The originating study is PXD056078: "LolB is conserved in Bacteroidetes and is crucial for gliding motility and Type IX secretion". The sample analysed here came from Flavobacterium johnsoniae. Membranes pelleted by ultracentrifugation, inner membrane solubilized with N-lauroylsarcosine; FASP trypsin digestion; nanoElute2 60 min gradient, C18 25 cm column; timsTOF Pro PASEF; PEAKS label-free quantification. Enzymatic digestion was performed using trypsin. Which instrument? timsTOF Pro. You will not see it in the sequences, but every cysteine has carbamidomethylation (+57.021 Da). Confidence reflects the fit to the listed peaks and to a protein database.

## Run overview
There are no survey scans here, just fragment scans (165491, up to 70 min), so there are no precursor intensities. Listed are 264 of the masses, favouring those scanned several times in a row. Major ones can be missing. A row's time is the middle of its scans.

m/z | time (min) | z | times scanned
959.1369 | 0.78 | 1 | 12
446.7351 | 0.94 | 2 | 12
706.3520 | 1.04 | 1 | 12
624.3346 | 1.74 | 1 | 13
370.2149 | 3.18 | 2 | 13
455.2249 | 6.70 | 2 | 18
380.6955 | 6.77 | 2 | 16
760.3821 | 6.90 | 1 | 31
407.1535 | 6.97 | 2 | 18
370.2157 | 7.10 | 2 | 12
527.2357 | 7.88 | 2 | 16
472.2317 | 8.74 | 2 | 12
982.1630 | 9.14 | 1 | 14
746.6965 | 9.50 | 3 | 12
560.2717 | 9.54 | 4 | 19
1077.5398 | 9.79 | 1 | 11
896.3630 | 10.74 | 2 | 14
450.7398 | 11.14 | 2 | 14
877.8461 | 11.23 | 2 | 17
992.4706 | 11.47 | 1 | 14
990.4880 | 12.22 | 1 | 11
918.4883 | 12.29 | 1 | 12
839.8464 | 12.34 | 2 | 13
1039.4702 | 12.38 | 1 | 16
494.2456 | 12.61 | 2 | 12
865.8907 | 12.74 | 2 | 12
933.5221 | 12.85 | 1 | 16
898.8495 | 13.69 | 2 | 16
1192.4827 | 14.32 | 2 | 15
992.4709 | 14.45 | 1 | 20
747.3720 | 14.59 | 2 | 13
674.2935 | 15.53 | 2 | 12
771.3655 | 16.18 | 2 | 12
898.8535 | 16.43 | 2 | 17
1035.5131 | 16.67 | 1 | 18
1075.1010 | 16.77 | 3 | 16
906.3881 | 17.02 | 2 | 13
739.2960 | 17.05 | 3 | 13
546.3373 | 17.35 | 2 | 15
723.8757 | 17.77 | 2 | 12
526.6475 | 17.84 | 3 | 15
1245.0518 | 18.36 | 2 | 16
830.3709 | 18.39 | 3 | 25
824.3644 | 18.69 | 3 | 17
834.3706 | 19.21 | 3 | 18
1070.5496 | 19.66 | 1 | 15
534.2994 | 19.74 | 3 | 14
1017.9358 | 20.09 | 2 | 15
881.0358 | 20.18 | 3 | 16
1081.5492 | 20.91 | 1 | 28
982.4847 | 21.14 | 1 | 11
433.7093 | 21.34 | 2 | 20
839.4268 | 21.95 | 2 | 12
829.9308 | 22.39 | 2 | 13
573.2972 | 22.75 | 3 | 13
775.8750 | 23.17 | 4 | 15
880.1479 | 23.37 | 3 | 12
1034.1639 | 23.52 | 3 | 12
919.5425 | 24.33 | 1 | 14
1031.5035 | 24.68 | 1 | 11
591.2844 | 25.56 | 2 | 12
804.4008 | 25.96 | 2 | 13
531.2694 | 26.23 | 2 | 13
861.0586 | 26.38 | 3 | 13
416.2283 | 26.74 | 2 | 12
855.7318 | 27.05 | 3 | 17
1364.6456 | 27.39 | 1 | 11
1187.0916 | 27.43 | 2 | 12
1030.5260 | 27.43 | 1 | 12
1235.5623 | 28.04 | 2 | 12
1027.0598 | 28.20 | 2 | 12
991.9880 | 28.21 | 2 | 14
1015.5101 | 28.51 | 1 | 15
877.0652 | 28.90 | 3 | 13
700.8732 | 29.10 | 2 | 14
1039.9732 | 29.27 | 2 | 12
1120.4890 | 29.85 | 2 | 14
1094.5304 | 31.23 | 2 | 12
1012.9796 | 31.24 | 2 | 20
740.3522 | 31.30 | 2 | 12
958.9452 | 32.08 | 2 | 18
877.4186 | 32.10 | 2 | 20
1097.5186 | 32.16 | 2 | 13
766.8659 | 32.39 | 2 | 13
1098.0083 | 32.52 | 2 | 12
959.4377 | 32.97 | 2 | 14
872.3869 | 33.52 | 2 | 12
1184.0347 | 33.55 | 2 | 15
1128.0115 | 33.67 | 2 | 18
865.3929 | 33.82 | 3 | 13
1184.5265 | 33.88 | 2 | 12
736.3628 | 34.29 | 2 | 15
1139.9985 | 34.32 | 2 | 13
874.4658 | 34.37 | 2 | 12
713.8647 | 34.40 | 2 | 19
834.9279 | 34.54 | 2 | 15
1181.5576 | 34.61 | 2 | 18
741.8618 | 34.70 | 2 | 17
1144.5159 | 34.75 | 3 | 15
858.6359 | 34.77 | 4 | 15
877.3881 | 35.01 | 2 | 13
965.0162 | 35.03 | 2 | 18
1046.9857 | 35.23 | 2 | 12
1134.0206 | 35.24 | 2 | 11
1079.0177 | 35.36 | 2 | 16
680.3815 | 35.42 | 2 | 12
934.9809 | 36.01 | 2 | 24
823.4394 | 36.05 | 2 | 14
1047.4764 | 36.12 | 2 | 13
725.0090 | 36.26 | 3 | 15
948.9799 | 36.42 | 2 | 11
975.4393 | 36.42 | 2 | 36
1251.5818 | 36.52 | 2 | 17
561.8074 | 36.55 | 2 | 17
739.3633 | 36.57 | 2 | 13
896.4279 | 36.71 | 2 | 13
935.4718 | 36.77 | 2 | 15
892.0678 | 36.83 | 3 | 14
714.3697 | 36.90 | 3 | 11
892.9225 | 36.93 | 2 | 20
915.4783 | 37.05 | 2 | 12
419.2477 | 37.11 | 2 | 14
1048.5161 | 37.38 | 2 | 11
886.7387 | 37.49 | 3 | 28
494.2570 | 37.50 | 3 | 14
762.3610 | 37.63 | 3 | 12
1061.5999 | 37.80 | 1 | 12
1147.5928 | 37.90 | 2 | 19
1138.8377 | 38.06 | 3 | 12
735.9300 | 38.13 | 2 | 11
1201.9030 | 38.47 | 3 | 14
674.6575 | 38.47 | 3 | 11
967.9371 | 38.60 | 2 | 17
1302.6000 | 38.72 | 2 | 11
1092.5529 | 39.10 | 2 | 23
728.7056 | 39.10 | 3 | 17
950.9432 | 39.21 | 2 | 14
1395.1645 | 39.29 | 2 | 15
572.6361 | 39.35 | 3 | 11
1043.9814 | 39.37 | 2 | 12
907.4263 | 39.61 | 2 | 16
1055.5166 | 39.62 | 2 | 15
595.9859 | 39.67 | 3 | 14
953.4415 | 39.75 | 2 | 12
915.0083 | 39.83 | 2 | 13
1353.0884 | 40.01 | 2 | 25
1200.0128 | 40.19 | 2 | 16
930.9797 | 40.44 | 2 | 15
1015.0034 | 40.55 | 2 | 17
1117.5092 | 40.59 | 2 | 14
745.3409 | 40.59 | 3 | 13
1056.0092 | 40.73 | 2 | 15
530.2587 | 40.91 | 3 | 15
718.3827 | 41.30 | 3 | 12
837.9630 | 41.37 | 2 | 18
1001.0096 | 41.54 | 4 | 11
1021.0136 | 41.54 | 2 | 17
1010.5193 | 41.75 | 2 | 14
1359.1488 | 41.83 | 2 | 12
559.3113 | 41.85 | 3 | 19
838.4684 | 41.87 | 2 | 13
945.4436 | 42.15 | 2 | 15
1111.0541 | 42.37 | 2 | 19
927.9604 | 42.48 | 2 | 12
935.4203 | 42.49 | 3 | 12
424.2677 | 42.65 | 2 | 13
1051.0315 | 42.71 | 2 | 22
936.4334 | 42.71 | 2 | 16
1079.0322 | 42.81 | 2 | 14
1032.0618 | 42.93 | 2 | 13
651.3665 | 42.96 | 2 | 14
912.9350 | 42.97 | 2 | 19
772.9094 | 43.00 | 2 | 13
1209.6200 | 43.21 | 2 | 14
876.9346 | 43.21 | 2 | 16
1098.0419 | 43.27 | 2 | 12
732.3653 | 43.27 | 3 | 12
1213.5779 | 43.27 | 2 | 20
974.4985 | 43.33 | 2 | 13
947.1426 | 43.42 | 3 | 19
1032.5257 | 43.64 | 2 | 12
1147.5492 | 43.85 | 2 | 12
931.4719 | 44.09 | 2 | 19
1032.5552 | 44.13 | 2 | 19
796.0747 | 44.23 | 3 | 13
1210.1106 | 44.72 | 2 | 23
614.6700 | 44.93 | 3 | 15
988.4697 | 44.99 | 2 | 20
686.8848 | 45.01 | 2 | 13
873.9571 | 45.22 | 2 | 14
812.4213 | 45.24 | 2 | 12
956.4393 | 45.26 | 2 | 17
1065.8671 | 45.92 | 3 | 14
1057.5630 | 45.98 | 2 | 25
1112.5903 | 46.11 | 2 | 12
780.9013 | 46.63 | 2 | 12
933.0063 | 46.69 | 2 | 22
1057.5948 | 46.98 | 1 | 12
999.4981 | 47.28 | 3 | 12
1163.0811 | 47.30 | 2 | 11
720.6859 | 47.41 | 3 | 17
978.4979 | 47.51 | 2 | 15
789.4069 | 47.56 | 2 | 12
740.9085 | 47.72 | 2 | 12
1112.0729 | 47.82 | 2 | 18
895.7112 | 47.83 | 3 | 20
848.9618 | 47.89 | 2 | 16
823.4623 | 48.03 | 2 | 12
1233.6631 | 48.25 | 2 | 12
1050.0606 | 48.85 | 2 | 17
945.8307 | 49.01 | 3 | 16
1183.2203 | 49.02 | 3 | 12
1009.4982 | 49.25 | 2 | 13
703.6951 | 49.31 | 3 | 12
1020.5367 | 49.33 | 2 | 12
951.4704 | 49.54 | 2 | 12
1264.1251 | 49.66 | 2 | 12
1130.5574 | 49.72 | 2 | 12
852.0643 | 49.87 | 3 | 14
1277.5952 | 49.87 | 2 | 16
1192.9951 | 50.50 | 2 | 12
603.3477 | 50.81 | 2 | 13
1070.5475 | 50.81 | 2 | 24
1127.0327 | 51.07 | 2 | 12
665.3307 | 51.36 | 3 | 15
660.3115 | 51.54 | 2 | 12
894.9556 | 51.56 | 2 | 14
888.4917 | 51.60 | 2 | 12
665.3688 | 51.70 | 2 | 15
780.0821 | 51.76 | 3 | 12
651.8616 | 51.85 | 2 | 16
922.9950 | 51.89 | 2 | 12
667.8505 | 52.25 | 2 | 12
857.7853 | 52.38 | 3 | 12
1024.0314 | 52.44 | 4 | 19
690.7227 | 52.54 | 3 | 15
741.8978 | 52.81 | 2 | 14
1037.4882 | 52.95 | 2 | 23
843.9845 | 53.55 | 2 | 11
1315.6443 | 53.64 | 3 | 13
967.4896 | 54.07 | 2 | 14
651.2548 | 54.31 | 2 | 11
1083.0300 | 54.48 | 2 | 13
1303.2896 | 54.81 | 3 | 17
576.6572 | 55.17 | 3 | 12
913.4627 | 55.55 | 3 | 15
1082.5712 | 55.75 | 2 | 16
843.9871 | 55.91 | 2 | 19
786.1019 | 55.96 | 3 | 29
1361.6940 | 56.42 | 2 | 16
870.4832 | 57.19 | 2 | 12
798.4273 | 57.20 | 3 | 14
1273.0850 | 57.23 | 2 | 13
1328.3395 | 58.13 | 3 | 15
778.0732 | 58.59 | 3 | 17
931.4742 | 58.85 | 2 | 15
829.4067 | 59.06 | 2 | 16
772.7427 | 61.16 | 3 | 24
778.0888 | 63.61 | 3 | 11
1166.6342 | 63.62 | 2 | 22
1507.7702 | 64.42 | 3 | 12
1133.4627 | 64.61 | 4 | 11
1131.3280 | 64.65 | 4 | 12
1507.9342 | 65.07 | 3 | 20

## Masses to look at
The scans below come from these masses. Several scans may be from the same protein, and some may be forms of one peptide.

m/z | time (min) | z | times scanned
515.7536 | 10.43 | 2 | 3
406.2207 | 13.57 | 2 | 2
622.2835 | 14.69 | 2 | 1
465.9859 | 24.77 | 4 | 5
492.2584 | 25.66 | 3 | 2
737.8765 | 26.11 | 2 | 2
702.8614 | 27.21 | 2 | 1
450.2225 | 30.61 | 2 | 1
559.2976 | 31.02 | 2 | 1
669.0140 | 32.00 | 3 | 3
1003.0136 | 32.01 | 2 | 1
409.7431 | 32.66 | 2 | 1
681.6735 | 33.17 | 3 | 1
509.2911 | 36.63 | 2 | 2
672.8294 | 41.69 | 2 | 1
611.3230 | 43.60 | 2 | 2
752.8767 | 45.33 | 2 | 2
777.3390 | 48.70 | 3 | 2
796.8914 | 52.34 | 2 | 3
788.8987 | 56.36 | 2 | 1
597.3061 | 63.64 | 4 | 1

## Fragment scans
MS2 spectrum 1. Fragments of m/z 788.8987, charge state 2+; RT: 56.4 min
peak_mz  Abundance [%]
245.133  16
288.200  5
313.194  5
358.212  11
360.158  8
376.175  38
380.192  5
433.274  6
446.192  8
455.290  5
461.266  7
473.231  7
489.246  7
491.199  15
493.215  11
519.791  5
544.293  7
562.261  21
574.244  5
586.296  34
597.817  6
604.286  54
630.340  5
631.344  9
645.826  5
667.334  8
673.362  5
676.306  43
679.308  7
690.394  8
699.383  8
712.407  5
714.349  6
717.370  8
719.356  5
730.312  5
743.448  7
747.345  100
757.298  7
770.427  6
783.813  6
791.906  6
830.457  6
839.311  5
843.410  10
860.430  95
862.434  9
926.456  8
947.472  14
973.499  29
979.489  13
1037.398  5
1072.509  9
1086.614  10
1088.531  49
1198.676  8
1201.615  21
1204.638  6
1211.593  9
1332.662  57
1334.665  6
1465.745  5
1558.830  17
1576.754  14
Assignments: 562.261 (y4) | 676.306 (y5) | 747.345 (y6) | 860.430 (y7) | 973.499 (y8) | 1088.531 (y9) | 1201.615 (y10) | 1332.662 (y11) | 245.133 (b2) | 376.175 (b3) | 604.286 (b5) | 717.370 (b6) | 830.457 (b7) | 730.312 (y6-NH3) | 843.410 (y7-NH3) | 360.158 (int. MLD) | 455.290 (int. LDIL) | 491.199 (int. MMLD)
Proposed peptide: LMMLDILANNDWK - 0.99
From: DUF2723 domain-containing protein (SAMN05444388_101302, A0A1M6RAS5)

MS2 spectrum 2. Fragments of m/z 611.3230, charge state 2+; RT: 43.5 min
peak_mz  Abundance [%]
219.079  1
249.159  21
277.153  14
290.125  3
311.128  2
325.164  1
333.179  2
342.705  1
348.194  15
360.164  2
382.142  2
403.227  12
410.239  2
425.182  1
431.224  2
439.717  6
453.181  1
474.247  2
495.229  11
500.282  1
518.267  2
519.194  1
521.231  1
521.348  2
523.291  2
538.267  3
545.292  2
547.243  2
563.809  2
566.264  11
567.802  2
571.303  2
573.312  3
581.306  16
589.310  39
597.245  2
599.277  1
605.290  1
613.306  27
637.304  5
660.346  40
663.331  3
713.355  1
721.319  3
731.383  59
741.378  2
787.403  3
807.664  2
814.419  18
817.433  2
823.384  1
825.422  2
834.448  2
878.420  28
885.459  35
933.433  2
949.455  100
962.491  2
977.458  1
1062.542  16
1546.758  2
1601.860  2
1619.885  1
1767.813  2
Assignments: -
Proposed peptide: unknown

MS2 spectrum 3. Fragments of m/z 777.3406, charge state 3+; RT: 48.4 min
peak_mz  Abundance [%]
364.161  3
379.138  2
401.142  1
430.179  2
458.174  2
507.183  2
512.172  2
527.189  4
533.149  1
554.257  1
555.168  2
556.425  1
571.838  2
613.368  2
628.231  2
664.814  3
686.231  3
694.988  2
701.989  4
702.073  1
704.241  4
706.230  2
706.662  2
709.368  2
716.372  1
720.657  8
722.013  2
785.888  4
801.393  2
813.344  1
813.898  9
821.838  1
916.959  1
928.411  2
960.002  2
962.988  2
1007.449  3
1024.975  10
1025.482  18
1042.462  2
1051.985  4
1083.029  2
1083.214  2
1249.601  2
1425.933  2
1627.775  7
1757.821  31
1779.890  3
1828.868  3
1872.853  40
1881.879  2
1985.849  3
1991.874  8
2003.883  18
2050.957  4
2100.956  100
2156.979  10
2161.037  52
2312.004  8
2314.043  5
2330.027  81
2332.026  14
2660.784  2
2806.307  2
Assignments: 664.814 (y11 2+) | 813.898 (y14 2+) | 1757.821 (y15) | 1872.853 (y16) | 2003.883 (y17) | 2100.956 (y18) | 458.174 (b5) | 704.241 (b7) | 928.411 (y16-NH3 2+) | 1985.849 (y17-H2O) | 1042.462 (y18-NH3 2+) | 686.231 (b7-H2O) | 430.179 (a5) | 2330.027 (precursor)
Proposed peptide: DGGPMDMGQIDADKMYDIVMK - 0.90
From: DUF2723 domain-containing protein (SAMN05444388_101302, A0A1M6RAS5)

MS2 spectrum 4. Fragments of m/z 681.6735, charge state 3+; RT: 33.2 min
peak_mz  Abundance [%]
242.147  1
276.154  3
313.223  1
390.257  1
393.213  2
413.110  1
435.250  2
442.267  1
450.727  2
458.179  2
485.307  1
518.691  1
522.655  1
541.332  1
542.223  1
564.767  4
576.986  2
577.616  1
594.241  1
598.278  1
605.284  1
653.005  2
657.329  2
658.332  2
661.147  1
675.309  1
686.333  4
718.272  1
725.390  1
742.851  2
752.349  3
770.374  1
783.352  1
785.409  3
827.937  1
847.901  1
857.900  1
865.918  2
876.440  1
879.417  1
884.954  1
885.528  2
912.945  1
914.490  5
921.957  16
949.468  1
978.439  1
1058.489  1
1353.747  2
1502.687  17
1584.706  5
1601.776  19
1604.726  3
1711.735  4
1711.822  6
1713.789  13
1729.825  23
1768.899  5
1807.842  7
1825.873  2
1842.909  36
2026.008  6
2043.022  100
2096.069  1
Assignments: 276.154 (y2) | 657.329 (y5) | 785.409 (y6) | 393.213 (y6 2+) | 450.727 (y7 2+) | 564.767 (y9 2+) | 686.333 (y11 2+) | 1502.687 (y12) | 1601.776 (y13) | 1729.825 (y14) | 1842.909 (y15) | 921.957 (y15 2+) | 442.267 (b4) | 541.332 (b5) | 742.851 (y12-H2O 2+) | 1584.706 (y13-NH3) | 1711.822 (y14-H2O) | 1825.873 (y15-NH3) | 912.945 (y15-H2O 2+) | 2043.022 (precursor)
Proposed peptide: SLLQVMKDNNDKAFYEK - 0.90
From: DUF2723 domain-containing protein (SAMN05444388_101302, A0A1M6RAS5)

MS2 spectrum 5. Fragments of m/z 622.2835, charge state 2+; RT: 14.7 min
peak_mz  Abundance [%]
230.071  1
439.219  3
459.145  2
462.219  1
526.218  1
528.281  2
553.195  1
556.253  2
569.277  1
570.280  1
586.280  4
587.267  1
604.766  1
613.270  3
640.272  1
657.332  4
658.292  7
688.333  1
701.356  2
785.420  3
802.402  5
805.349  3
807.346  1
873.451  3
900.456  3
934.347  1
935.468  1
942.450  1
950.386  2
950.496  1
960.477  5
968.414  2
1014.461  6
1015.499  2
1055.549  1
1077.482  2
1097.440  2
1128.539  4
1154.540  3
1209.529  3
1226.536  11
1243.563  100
Assignments: 439.219 (y3) | 586.280 (y4) | 657.332 (y5) | 785.420 (y6) | 900.456 (y7) | 1128.539 (y9) | 459.145 (b4) | 658.292 (b6) | 805.349 (b7) | 968.414 (b8) | 1097.440 (b9) | 556.253 (y9-NH3 2+) | 640.272 (b6-H2O) | 950.386 (b8-H2O) | 613.270 (precursor-H2O 2+) | 1243.563 (precursor)
Proposed peptide: DNNDKAFYEK - 0.99
From: DUF2723 domain-containing protein (SAMN05444388_101302, A0A1M6RAS5)

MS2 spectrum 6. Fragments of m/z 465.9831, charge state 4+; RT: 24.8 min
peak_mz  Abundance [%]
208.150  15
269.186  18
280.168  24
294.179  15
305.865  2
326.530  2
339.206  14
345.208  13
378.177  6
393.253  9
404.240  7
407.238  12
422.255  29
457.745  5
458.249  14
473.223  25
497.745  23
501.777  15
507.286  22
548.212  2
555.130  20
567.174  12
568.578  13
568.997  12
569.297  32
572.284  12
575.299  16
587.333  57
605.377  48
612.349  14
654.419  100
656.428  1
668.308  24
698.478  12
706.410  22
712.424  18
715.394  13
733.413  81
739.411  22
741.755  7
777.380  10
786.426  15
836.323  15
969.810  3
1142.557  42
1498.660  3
Assignments: -
Proposed peptide: unassigned

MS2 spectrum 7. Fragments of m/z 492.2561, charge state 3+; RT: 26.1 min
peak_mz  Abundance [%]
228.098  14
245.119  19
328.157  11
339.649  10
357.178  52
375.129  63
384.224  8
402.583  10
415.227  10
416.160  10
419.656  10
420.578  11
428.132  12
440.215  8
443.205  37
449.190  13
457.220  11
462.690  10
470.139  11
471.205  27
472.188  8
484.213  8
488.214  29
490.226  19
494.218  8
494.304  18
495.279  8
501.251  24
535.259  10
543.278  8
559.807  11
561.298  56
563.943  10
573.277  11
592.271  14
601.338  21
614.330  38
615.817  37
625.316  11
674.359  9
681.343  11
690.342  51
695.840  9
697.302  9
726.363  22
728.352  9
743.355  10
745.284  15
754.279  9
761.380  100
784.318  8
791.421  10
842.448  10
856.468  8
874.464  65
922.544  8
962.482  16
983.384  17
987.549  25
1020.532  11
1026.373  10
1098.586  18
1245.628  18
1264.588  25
Assignments: 561.298 (y5) | 690.342 (y6) | 761.380 (y7) | 874.464 (y8) | 987.549 (y9) | 615.817 (y11 2+) | 681.343 (y12 2+) | 488.214 (b4) | 1098.586 (y10-H2O) | 357.178 (int. NEL)
Proposed peptide: LMNELIAEGKNDK - 0.99
From: DUF2723 domain-containing protein (SAMN05444388_101302, A0A1M6RAS5)

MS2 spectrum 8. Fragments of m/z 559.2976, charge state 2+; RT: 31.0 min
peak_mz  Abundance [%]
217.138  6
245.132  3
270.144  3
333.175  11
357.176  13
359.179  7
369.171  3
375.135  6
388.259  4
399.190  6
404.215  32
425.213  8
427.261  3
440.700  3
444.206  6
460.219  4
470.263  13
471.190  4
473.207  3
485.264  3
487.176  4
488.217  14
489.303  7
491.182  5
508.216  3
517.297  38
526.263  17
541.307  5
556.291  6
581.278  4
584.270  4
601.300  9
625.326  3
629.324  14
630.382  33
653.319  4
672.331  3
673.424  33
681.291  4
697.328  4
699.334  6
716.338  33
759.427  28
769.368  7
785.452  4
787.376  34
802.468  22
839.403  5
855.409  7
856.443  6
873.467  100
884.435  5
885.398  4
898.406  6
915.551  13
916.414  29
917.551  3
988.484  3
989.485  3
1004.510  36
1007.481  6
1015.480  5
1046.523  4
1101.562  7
Relative to scan 7, the neutral mass is about 357.17 Da lighter. Recurring here: scan 7's b4. Shifted by that mass: scan 7's y6 to 333.175 (y3 here), y7 to 404.215 (y4 here), y8 to 517.297 (y5 here), y9 to 630.382 (y6 here).
Assignments: 333.175 (y3) | 404.215 (y4) | 517.297 (y5) | 630.382 (y6) | 759.427 (y7) | 873.467 (y8) | 1004.510 (y9) | 245.132 (b2) | 359.179 (b3) | 488.217 (b4) | 601.300 (b5) | 856.443 (y8-NH3) | 471.190 (b4-NH3) | 584.270 (b5-NH3) | 217.138 (a2) | 460.219 (a4) | 357.176 (int. NEL) | 375.135 (int. MNE) | 470.263 (int. NELI)
Proposed peptide: LMNELIAEGK - 0.99
From: DUF2723 domain-containing protein (SAMN05444388_101302, A0A1M6RAS5)
Probable second peptide in the scan: SNLEIATIGAK/2 at m/z 558.82, with 444.206 (b4) | 489.303 (y5) | 673.424 (y7) | 802.468 (y8) | 915.551 (y9)

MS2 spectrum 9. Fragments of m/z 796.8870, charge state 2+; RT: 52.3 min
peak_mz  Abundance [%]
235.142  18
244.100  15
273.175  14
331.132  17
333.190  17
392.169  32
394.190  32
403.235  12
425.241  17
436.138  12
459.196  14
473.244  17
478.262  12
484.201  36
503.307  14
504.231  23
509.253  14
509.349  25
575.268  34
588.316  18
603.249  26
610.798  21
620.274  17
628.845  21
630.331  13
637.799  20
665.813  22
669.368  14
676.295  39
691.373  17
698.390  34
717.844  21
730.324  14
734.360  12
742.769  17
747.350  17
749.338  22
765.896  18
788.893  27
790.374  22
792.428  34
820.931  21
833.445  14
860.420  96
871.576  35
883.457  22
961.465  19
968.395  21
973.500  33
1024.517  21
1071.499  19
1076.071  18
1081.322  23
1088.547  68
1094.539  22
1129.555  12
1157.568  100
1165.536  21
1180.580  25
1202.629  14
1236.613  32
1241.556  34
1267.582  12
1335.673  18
Relative to scan 1, the neutral mass is about 15.98 Da heavier. Recurring here: scan 1's y5, y6, y7, y8 and y9. Shifted by that mass: scan 1's b5 to 620.274.
Assignments: 333.190 (y2) | 676.295 (y5) | 747.350 (y6) | 860.420 (y7) | 973.500 (y8) | 1088.547 (y9) | 392.169 (b3) | 620.274 (b5) | 730.324 (y6-NH3) | 478.262 (y8-H2O 2+) | 1071.499 (y9-NH3)
Proposed peptide: LM[Oxidation]MLDILANNDWK - 0.50; LMM[Oxidation]LDILANNDWK - 0.35
Positional isomers that this scan does not fully resolve.
From: DUF2723 domain-containing protein (SAMN05444388_101302, A0A1M6RAS5)

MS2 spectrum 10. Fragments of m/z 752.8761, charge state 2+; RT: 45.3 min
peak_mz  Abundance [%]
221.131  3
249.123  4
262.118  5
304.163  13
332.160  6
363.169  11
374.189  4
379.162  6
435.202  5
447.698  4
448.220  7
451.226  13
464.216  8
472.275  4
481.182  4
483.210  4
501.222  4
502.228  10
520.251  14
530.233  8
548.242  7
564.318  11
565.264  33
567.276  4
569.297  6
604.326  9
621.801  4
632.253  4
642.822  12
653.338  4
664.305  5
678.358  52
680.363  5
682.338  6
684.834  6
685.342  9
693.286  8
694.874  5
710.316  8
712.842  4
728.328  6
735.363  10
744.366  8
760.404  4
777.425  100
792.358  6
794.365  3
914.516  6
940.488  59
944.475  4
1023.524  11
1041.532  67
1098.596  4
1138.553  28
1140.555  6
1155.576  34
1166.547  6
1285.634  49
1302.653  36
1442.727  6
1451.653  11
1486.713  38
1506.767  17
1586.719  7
Assignments: 304.163 (y2) | 451.226 (y3) | 564.318 (y4) | 678.358 (y5) | 777.425 (y6) | 940.488 (y7) | 1041.532 (y8) | 1155.576 (y9) | 1302.653 (y10) | 464.216 (b4) | 565.264 (b5) | 728.328 (b6) | 760.404 (y6-NH3) | 1023.524 (y8-H2O) | 1138.553 (y9-NH3) | 569.297 (y9-H2O 2+) | 1285.634 (y10-NH3) | 642.822 (y10-H2O 2+) | 332.160 (b3-H2O) | 548.242 (b5-NH3) | 710.316 (b6-H2O) | 744.366 (precursor-NH3 2+) | 221.131 (int. TF-CO) | 249.123 (int. TF) | 262.118 (int. FN) | 363.169 (int. TFN) | 379.162 (int. NTY)
Proposed peptide: TTFNTYVNIFER - 0.99
From: DUF2723 domain-containing protein (SAMN05444388_101302, A0A1M6RAS5)

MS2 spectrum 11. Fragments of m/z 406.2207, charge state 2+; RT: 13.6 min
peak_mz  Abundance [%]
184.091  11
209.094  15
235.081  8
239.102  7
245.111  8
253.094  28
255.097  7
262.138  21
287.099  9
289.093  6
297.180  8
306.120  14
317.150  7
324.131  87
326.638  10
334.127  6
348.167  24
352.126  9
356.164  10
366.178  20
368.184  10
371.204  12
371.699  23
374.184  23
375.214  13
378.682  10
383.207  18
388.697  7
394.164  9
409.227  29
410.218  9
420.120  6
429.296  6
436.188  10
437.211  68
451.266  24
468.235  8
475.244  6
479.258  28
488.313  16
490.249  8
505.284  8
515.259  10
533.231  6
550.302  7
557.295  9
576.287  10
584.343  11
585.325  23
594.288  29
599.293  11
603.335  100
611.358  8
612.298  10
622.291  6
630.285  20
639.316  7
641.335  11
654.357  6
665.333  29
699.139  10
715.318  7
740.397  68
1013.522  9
Assignments: 262.138 (y2) | 488.313 (y4) | 603.335 (y5) | 740.397 (y6) | 324.131 (b3) | 437.211 (b4) | 550.302 (b5) | 665.333 (b6) | 245.111 (y2-NH3) | 585.325 (y5-H2O) | 306.120 (b3-H2O) | 253.094 (int. HD) | 366.178 (int. HDL)
Proposed peptide: AHDLLDK - 0.99
From: DUF2723 domain-containing protein (SAMN05444388_101302, A0A1M6RAS5)

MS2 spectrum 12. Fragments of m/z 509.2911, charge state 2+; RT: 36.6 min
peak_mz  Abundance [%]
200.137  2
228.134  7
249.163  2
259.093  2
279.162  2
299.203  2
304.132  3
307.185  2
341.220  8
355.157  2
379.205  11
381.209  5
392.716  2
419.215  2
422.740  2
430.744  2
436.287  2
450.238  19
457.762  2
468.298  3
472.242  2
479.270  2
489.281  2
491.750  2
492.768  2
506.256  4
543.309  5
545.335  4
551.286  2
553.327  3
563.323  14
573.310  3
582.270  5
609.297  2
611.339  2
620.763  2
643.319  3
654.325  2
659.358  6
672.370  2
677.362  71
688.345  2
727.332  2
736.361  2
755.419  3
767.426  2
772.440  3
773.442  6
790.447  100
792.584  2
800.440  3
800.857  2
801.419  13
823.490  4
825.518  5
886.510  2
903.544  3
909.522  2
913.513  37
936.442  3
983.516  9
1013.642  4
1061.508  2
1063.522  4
Assignments: 379.205 (y3) | 450.238 (y4) | 563.323 (y5) | 677.362 (y6) | 790.447 (y7) | 903.544 (y8) | 228.134 (b2) | 341.220 (b3) | 659.358 (y6-H2O) | 772.440 (y7-H2O) | 886.510 (y8-NH3) | 200.137 (a2) | 304.132 (int. AMT)
Proposed peptide: NIINLAMTK - 0.99
From: DUF2723 domain-containing protein (SAMN05444388_101302, A0A1M6RAS5)

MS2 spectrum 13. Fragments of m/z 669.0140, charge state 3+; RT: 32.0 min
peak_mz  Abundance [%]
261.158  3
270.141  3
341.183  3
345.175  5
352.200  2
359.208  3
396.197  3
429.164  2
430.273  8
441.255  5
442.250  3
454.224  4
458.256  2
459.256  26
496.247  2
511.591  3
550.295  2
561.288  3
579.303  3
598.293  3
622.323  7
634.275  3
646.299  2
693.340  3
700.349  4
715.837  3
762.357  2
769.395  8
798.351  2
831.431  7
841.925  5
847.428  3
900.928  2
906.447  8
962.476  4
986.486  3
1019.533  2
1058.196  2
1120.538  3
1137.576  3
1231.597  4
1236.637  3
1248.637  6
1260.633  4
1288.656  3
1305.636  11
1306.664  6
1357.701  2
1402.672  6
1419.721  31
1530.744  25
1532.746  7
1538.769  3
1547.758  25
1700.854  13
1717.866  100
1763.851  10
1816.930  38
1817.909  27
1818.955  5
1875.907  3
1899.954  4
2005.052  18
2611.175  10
Assignments: 261.158 (y2) | 459.256 (y4) | 622.323 (y5) | 769.395 (y6) | 906.447 (y7) | 1019.533 (y8) | 1248.637 (y10) | 1305.636 (y11) | 1419.721 (y12) | 1547.758 (y13) | 1717.866 (y15) | 1816.930 (y16) | 345.175 (b4) | 458.256 (b5) | 700.349 (b7) | 986.486 (b10) | 1236.637 (b12) | 1231.597 (y10-NH3) | 1288.656 (y11-NH3) | 1402.672 (y12-NH3) | 1530.744 (y13-NH3) | 1700.854 (y15-NH3) | 1899.954 (y17-H2O) | 270.141 (b3-H2O) | 352.200 (int. TIH)
Proposed peptide: STVGLQNGQTIHFYPTNK - 0.99
From: DUF2723 domain-containing protein (SAMN05444388_101302, A0A1M6RAS5)

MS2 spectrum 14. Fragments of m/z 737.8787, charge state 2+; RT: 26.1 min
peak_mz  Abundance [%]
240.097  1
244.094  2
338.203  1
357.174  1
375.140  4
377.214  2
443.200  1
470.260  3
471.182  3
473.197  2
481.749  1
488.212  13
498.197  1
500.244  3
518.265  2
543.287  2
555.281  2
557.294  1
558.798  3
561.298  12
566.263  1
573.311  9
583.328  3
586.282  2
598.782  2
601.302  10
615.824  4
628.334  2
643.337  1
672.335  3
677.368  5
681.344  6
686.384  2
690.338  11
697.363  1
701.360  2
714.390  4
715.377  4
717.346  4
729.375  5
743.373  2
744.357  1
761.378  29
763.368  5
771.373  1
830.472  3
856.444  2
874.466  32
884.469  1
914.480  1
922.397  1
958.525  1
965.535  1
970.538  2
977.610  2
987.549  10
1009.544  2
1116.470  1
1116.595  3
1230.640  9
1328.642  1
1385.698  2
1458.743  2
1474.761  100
The same neutral mass as scan 7, in a different charge state and at about the same time. Shared peaks include scan 7's b4, y5, y6, y7, y8, y9, y11 2+ and y12 2+.
Assignments: 561.298 (y5) | 690.338 (y6) | 761.378 (y7) | 874.466 (y8) | 987.549 (y9) | 1116.595 (y10) | 558.798 (y10 2+) | 1230.640 (y11) | 615.824 (y11 2+) | 681.344 (y12 2+) | 488.212 (b4) | 601.302 (b5) | 714.390 (b6) | 914.480 (b8) | 1328.642 (b12) | 543.287 (y5-H2O) | 672.335 (y6-H2O) | 743.373 (y7-H2O) | 744.357 (y7-NH3) | 856.444 (y8-H2O) | 970.538 (y9-NH3) | 471.182 (b4-NH3) | 697.363 (b6-NH3) | 573.311 (a5) | 729.375 (precursor-NH3 2+) | 1474.761 (precursor) | 244.094 (int. NE) | 470.260 (int. NELI)
Proposed peptide: LMNELIAEGKNDK - 0.99
From: DUF2723 domain-containing protein (SAMN05444388_101302, A0A1M6RAS5)

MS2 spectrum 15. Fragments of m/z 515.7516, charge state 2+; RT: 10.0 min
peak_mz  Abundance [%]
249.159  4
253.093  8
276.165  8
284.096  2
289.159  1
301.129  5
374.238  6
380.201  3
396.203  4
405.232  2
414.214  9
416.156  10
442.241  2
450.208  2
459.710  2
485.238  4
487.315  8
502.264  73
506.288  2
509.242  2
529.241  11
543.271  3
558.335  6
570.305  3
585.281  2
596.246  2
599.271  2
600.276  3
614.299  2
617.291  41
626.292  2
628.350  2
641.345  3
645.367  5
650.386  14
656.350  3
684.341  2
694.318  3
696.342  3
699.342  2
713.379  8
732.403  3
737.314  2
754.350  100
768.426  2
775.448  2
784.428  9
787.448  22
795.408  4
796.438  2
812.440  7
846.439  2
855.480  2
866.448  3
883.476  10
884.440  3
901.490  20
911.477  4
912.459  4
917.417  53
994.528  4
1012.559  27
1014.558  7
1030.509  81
Assignments: 276.165 (y2) | 502.264 (y4) | 617.291 (y5) | 754.350 (y6) | 917.417 (y7) | 414.214 (b3) | 529.241 (b4) | 626.292 (b5) | 485.238 (y4-NH3) | 450.208 (y7-H2O 2+) | 396.203 (b3-H2O) | 249.159 (a2) | 253.093 (int. HD) | 301.129 (int. YH) | 416.156 (int. YHD)
Proposed peptide: IYHDPETR - 0.99
From: DUF2723 domain-containing protein (SAMN05444388_101302, A0A1M6RAS5)
Probable second peptide in the scan: KNHYIGVAK/2 at m/z 515.30, with 374.238 (y4) | 543.271 (b4) | 650.386 (y6) | 656.350 (b5) | 713.379 (b6) | 787.448 (y7) | 812.440 (b7) | 883.476 (b8) | 901.490 (y8)

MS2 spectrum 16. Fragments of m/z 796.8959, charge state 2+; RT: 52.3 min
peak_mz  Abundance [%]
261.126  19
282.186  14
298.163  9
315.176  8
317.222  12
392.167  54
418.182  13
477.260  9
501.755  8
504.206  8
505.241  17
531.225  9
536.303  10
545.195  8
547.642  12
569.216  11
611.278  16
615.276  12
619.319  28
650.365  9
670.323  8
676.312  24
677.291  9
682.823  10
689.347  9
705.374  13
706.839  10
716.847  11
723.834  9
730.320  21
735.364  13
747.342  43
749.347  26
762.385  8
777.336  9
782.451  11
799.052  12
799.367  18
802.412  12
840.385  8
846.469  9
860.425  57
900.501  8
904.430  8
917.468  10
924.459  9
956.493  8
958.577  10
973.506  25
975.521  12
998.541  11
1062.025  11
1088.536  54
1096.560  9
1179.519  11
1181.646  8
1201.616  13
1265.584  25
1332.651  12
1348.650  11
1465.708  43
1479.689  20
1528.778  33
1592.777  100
Against scan 1, the neutral mass is about 15.99 Da heavier. Shared peaks include scan 1's y5, y6, y7, y8, y9, y10 and y11. Moved by the same mass: that scan's b2 to 261.126, b3 to 392.167.
Assignments: 676.312 (y5) | 747.342 (y6) | 860.425 (y7) | 973.506 (y8) | 1088.536 (y9) | 1201.616 (y10) | 1332.651 (y11) | 1479.689 (y12) | 261.126 (b2) | 392.167 (b3) | 917.468 (b8) | 730.320 (y6-NH3) | 956.493 (y8-NH3) | 782.451 (b7-CH4SO) | 1592.777 (precursor)
Proposed peptide: LM[Oxidation]MLDILANNDWK - 0.85; LMM[Oxidation]LDILANNDWK - 0.10
Positional isomers that this scan does not fully resolve.
From: DUF2723 domain-containing protein (SAMN05444388_101302, A0A1M6RAS5)

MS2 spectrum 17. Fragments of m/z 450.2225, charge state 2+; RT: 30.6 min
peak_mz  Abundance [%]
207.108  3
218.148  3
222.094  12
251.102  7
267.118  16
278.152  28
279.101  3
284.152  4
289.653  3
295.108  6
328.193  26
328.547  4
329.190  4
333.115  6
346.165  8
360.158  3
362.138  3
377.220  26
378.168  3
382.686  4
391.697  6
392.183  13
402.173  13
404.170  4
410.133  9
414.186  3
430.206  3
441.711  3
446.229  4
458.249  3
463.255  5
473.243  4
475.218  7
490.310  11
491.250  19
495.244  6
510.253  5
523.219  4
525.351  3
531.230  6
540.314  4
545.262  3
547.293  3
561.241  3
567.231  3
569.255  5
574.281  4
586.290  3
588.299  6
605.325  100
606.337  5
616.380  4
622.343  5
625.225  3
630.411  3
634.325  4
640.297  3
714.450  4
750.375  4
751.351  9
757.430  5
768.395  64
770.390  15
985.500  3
Assignments: 278.152 (y2) | 377.220 (y3) | 490.310 (y4) | 605.325 (y5) | 768.395 (y6) | 295.108 (b2) | 410.133 (b3) | 523.219 (b4) | 588.299 (y5-NH3) | 750.375 (y6-H2O) | 751.351 (y6-NH3) | 267.118 (a2) | 441.711 (precursor-NH3 2+) | 491.250 (int. YDIV)
Proposed peptide: MYDIVMK - 0.99
From: DUF2723 domain-containing protein (SAMN05444388_101302, A0A1M6RAS5)

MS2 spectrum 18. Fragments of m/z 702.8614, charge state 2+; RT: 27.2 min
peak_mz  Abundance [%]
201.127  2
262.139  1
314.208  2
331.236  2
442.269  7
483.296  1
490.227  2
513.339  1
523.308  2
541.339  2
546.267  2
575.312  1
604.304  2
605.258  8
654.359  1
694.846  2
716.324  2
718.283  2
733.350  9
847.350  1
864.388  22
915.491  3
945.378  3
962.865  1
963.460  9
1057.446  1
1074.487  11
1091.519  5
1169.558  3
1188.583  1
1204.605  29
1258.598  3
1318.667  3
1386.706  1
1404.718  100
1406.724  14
Compared with scan 4, this peptide measures about 638.29 Da lighter. The peaks in common include that scan's b4 and b5. Shifted by that mass: that scan's y12 to 864.388 (y7 here), y14 to 1091.519 (y9 here), y15 to 1204.605 (y10 here).
Assignments: 262.139 (y2) | 490.227 (y4) | 605.258 (y5) | 733.350 (y6) | 864.388 (y7) | 963.460 (y8) | 1091.519 (y9) | 546.267 (y9 2+) | 1204.605 (y10) | 201.127 (b2) | 314.208 (b3) | 442.269 (b4) | 541.339 (b5) | 915.491 (b8) | 1258.598 (b11) | 716.324 (y6-NH3) | 847.350 (y7-NH3) | 1074.487 (y9-NH3) | 654.359 (b6-H2O) | 513.339 (a5) | 1404.718 (precursor)
Proposed peptide: SLLQVMKDNNDK - 0.99
From: DUF2723 domain-containing protein (SAMN05444388_101302, A0A1M6RAS5)

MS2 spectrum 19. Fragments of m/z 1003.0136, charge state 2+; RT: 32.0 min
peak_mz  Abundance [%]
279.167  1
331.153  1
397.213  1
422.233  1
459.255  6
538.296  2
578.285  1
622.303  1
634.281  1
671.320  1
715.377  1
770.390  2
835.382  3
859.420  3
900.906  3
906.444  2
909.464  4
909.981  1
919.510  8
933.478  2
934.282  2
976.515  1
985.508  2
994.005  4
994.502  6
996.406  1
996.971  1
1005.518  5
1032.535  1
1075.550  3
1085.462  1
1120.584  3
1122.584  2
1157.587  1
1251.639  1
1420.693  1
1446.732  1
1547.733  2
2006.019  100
The same neutral mass as scan 13, at another charge and at about the same time. Recurring here: scan 13's y4, y7 and y13.
Assignments: 459.255 (y4) | 906.444 (y7) | 1120.584 (y9) | 1547.733 (y13) | 859.420 (y15 2+) | 994.005 (precursor-H2O 2+) | 994.502 (precursor-NH3 2+)
Proposed peptide: STVGLQNGQTIHFYPTNK - 0.90
From: DUF2723 domain-containing protein (SAMN05444388_101302, A0A1M6RAS5)

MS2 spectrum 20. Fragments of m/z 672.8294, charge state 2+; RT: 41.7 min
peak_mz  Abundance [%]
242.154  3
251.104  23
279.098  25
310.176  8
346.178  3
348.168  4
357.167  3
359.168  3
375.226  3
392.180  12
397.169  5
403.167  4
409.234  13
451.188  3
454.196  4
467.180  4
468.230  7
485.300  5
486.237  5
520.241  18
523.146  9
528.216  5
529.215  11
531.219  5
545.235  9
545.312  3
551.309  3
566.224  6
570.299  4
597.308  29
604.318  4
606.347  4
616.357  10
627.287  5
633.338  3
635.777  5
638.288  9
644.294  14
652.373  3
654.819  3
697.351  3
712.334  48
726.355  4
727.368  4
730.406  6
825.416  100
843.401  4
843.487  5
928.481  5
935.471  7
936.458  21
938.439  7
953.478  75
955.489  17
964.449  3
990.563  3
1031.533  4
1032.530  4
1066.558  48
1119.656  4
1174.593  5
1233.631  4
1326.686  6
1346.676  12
Assignments: 310.176 (y2) | 597.308 (y5) | 712.334 (y6) | 825.416 (y7) | 953.478 (y8) | 1066.558 (y9) | 279.098 (b2) | 392.180 (b3) | 520.241 (b4) | 935.471 (y8-H2O) | 936.458 (y8-NH3) | 251.104 (a2) | 403.167 (int. DGMV)
Proposed peptide: DYLQLDGMVYK - 0.99
From: DUF2723 domain-containing protein (SAMN05444388_101302, A0A1M6RAS5)

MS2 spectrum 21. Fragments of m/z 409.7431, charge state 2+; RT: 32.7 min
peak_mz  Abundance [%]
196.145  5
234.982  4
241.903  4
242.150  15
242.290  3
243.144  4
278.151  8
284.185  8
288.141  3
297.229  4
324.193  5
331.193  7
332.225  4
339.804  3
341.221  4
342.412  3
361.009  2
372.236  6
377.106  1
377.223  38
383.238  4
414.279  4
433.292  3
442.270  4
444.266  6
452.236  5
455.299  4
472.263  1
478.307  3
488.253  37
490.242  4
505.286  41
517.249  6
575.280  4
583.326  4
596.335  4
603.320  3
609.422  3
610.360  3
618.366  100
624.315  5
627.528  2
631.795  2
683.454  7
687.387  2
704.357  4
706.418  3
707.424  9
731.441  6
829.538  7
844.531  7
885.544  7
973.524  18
Relative to scan 18, the neutral mass is about 586.24 Da lighter. Shared peaks include scan 18's b4. Moved by the same mass: scan 18's y7 to 278.151 (y2 here), y8 to 377.223 (y3 here), y9 to 505.286 (y4 here), y10 to 618.366 (y5 here).
Assignments: 278.151 (y2) | 377.223 (y3) | 505.286 (y4) | 618.366 (y5) | 731.441 (y6) | 442.270 (b4) | 488.253 (y4-NH3) | 242.150 (int. LQ) | 341.221 (int. LQV) | 472.263 (int. LQVM)
Proposed peptide: SLLQVMK - 0.99
From: DUF2723 domain-containing protein (SAMN05444388_101302, A0A1M6RAS5)

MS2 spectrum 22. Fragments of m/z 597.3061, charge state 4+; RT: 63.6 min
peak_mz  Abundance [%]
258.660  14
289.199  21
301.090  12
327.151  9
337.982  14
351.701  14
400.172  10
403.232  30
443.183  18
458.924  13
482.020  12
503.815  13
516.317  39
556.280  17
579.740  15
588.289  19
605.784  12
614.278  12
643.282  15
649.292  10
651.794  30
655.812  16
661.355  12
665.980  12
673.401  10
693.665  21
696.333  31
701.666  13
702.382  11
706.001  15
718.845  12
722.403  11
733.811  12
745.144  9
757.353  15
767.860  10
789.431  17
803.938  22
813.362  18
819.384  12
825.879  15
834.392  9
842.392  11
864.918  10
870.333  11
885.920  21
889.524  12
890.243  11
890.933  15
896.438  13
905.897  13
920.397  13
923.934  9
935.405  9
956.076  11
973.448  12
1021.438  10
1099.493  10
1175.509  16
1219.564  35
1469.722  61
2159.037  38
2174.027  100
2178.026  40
Assignments: -
Proposed peptide: not identified

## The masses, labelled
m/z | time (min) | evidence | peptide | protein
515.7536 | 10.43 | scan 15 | IYHDPETR | DUF2723 domain-containing protein (A0A1M6RAS5)
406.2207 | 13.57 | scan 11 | AHDLLDK | DUF2723 domain-containing protein (A0A1M6RAS5)
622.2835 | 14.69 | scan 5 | DNNDKAFYEK | DUF2723 domain-containing protein (A0A1M6RAS5)
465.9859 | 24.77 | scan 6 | unassigned | -
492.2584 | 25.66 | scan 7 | LMNELIAEGKNDK | DUF2723 domain-containing protein (A0A1M6RAS5)
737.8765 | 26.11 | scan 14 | LMNELIAEGKNDK | DUF2723 domain-containing protein (A0A1M6RAS5)
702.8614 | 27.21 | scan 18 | SLLQVMKDNNDK | DUF2723 domain-containing protein (A0A1M6RAS5)
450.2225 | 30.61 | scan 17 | MYDIVMK | DUF2723 domain-containing protein (A0A1M6RAS5)
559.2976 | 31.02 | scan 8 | LMNELIAEGK | DUF2723 domain-containing protein (A0A1M6RAS5)
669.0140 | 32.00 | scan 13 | STVGLQNGQTIHFYPTNK | DUF2723 domain-containing protein (A0A1M6RAS5)
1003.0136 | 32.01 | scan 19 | STVGLQNGQTIHFYPTNK | DUF2723 domain-containing protein (A0A1M6RAS5)
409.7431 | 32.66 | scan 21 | SLLQVMK | DUF2723 domain-containing protein (A0A1M6RAS5)
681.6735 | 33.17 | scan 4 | SLLQVMKDNNDKAFYEK | DUF2723 domain-containing protein (A0A1M6RAS5)
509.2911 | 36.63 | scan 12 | NIINLAMTK | DUF2723 domain-containing protein (A0A1M6RAS5)
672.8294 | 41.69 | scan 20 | DYLQLDGMVYK | DUF2723 domain-containing protein (A0A1M6RAS5)
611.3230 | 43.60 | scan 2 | unassigned | -
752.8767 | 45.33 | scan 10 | TTFNTYVNIFER | DUF2723 domain-containing protein (A0A1M6RAS5)
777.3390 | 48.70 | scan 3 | DGGPMDMGQIDADKMYDIVMK | DUF2723 domain-containing protein (A0A1M6RAS5)
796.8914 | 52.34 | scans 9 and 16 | LM[Oxidation]MLDILANNDWK (site uncertain) | DUF2723 domain-containing protein (A0A1M6RAS5)
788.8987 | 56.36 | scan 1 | LMMLDILANNDWK | DUF2723 domain-containing protein (A0A1M6RAS5)
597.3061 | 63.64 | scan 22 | unassigned | -

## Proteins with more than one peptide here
- Scans 1, 3, 4, 5, 7, 8, 9, 10, 11, 12, 13, 14, 15, 16, 17, 18, 19, 20 and 21: 15 peptides of DUF2723 domain-containing protein (SAMN05444388_101302, A0A1M6RAS5). These scans cover residues 801-818, 860-872, 892-902, 913-933, 944-951, 964-976, 979-987, 1015-1021, 1057-1073 and 1076-1087 of its 1093 residues.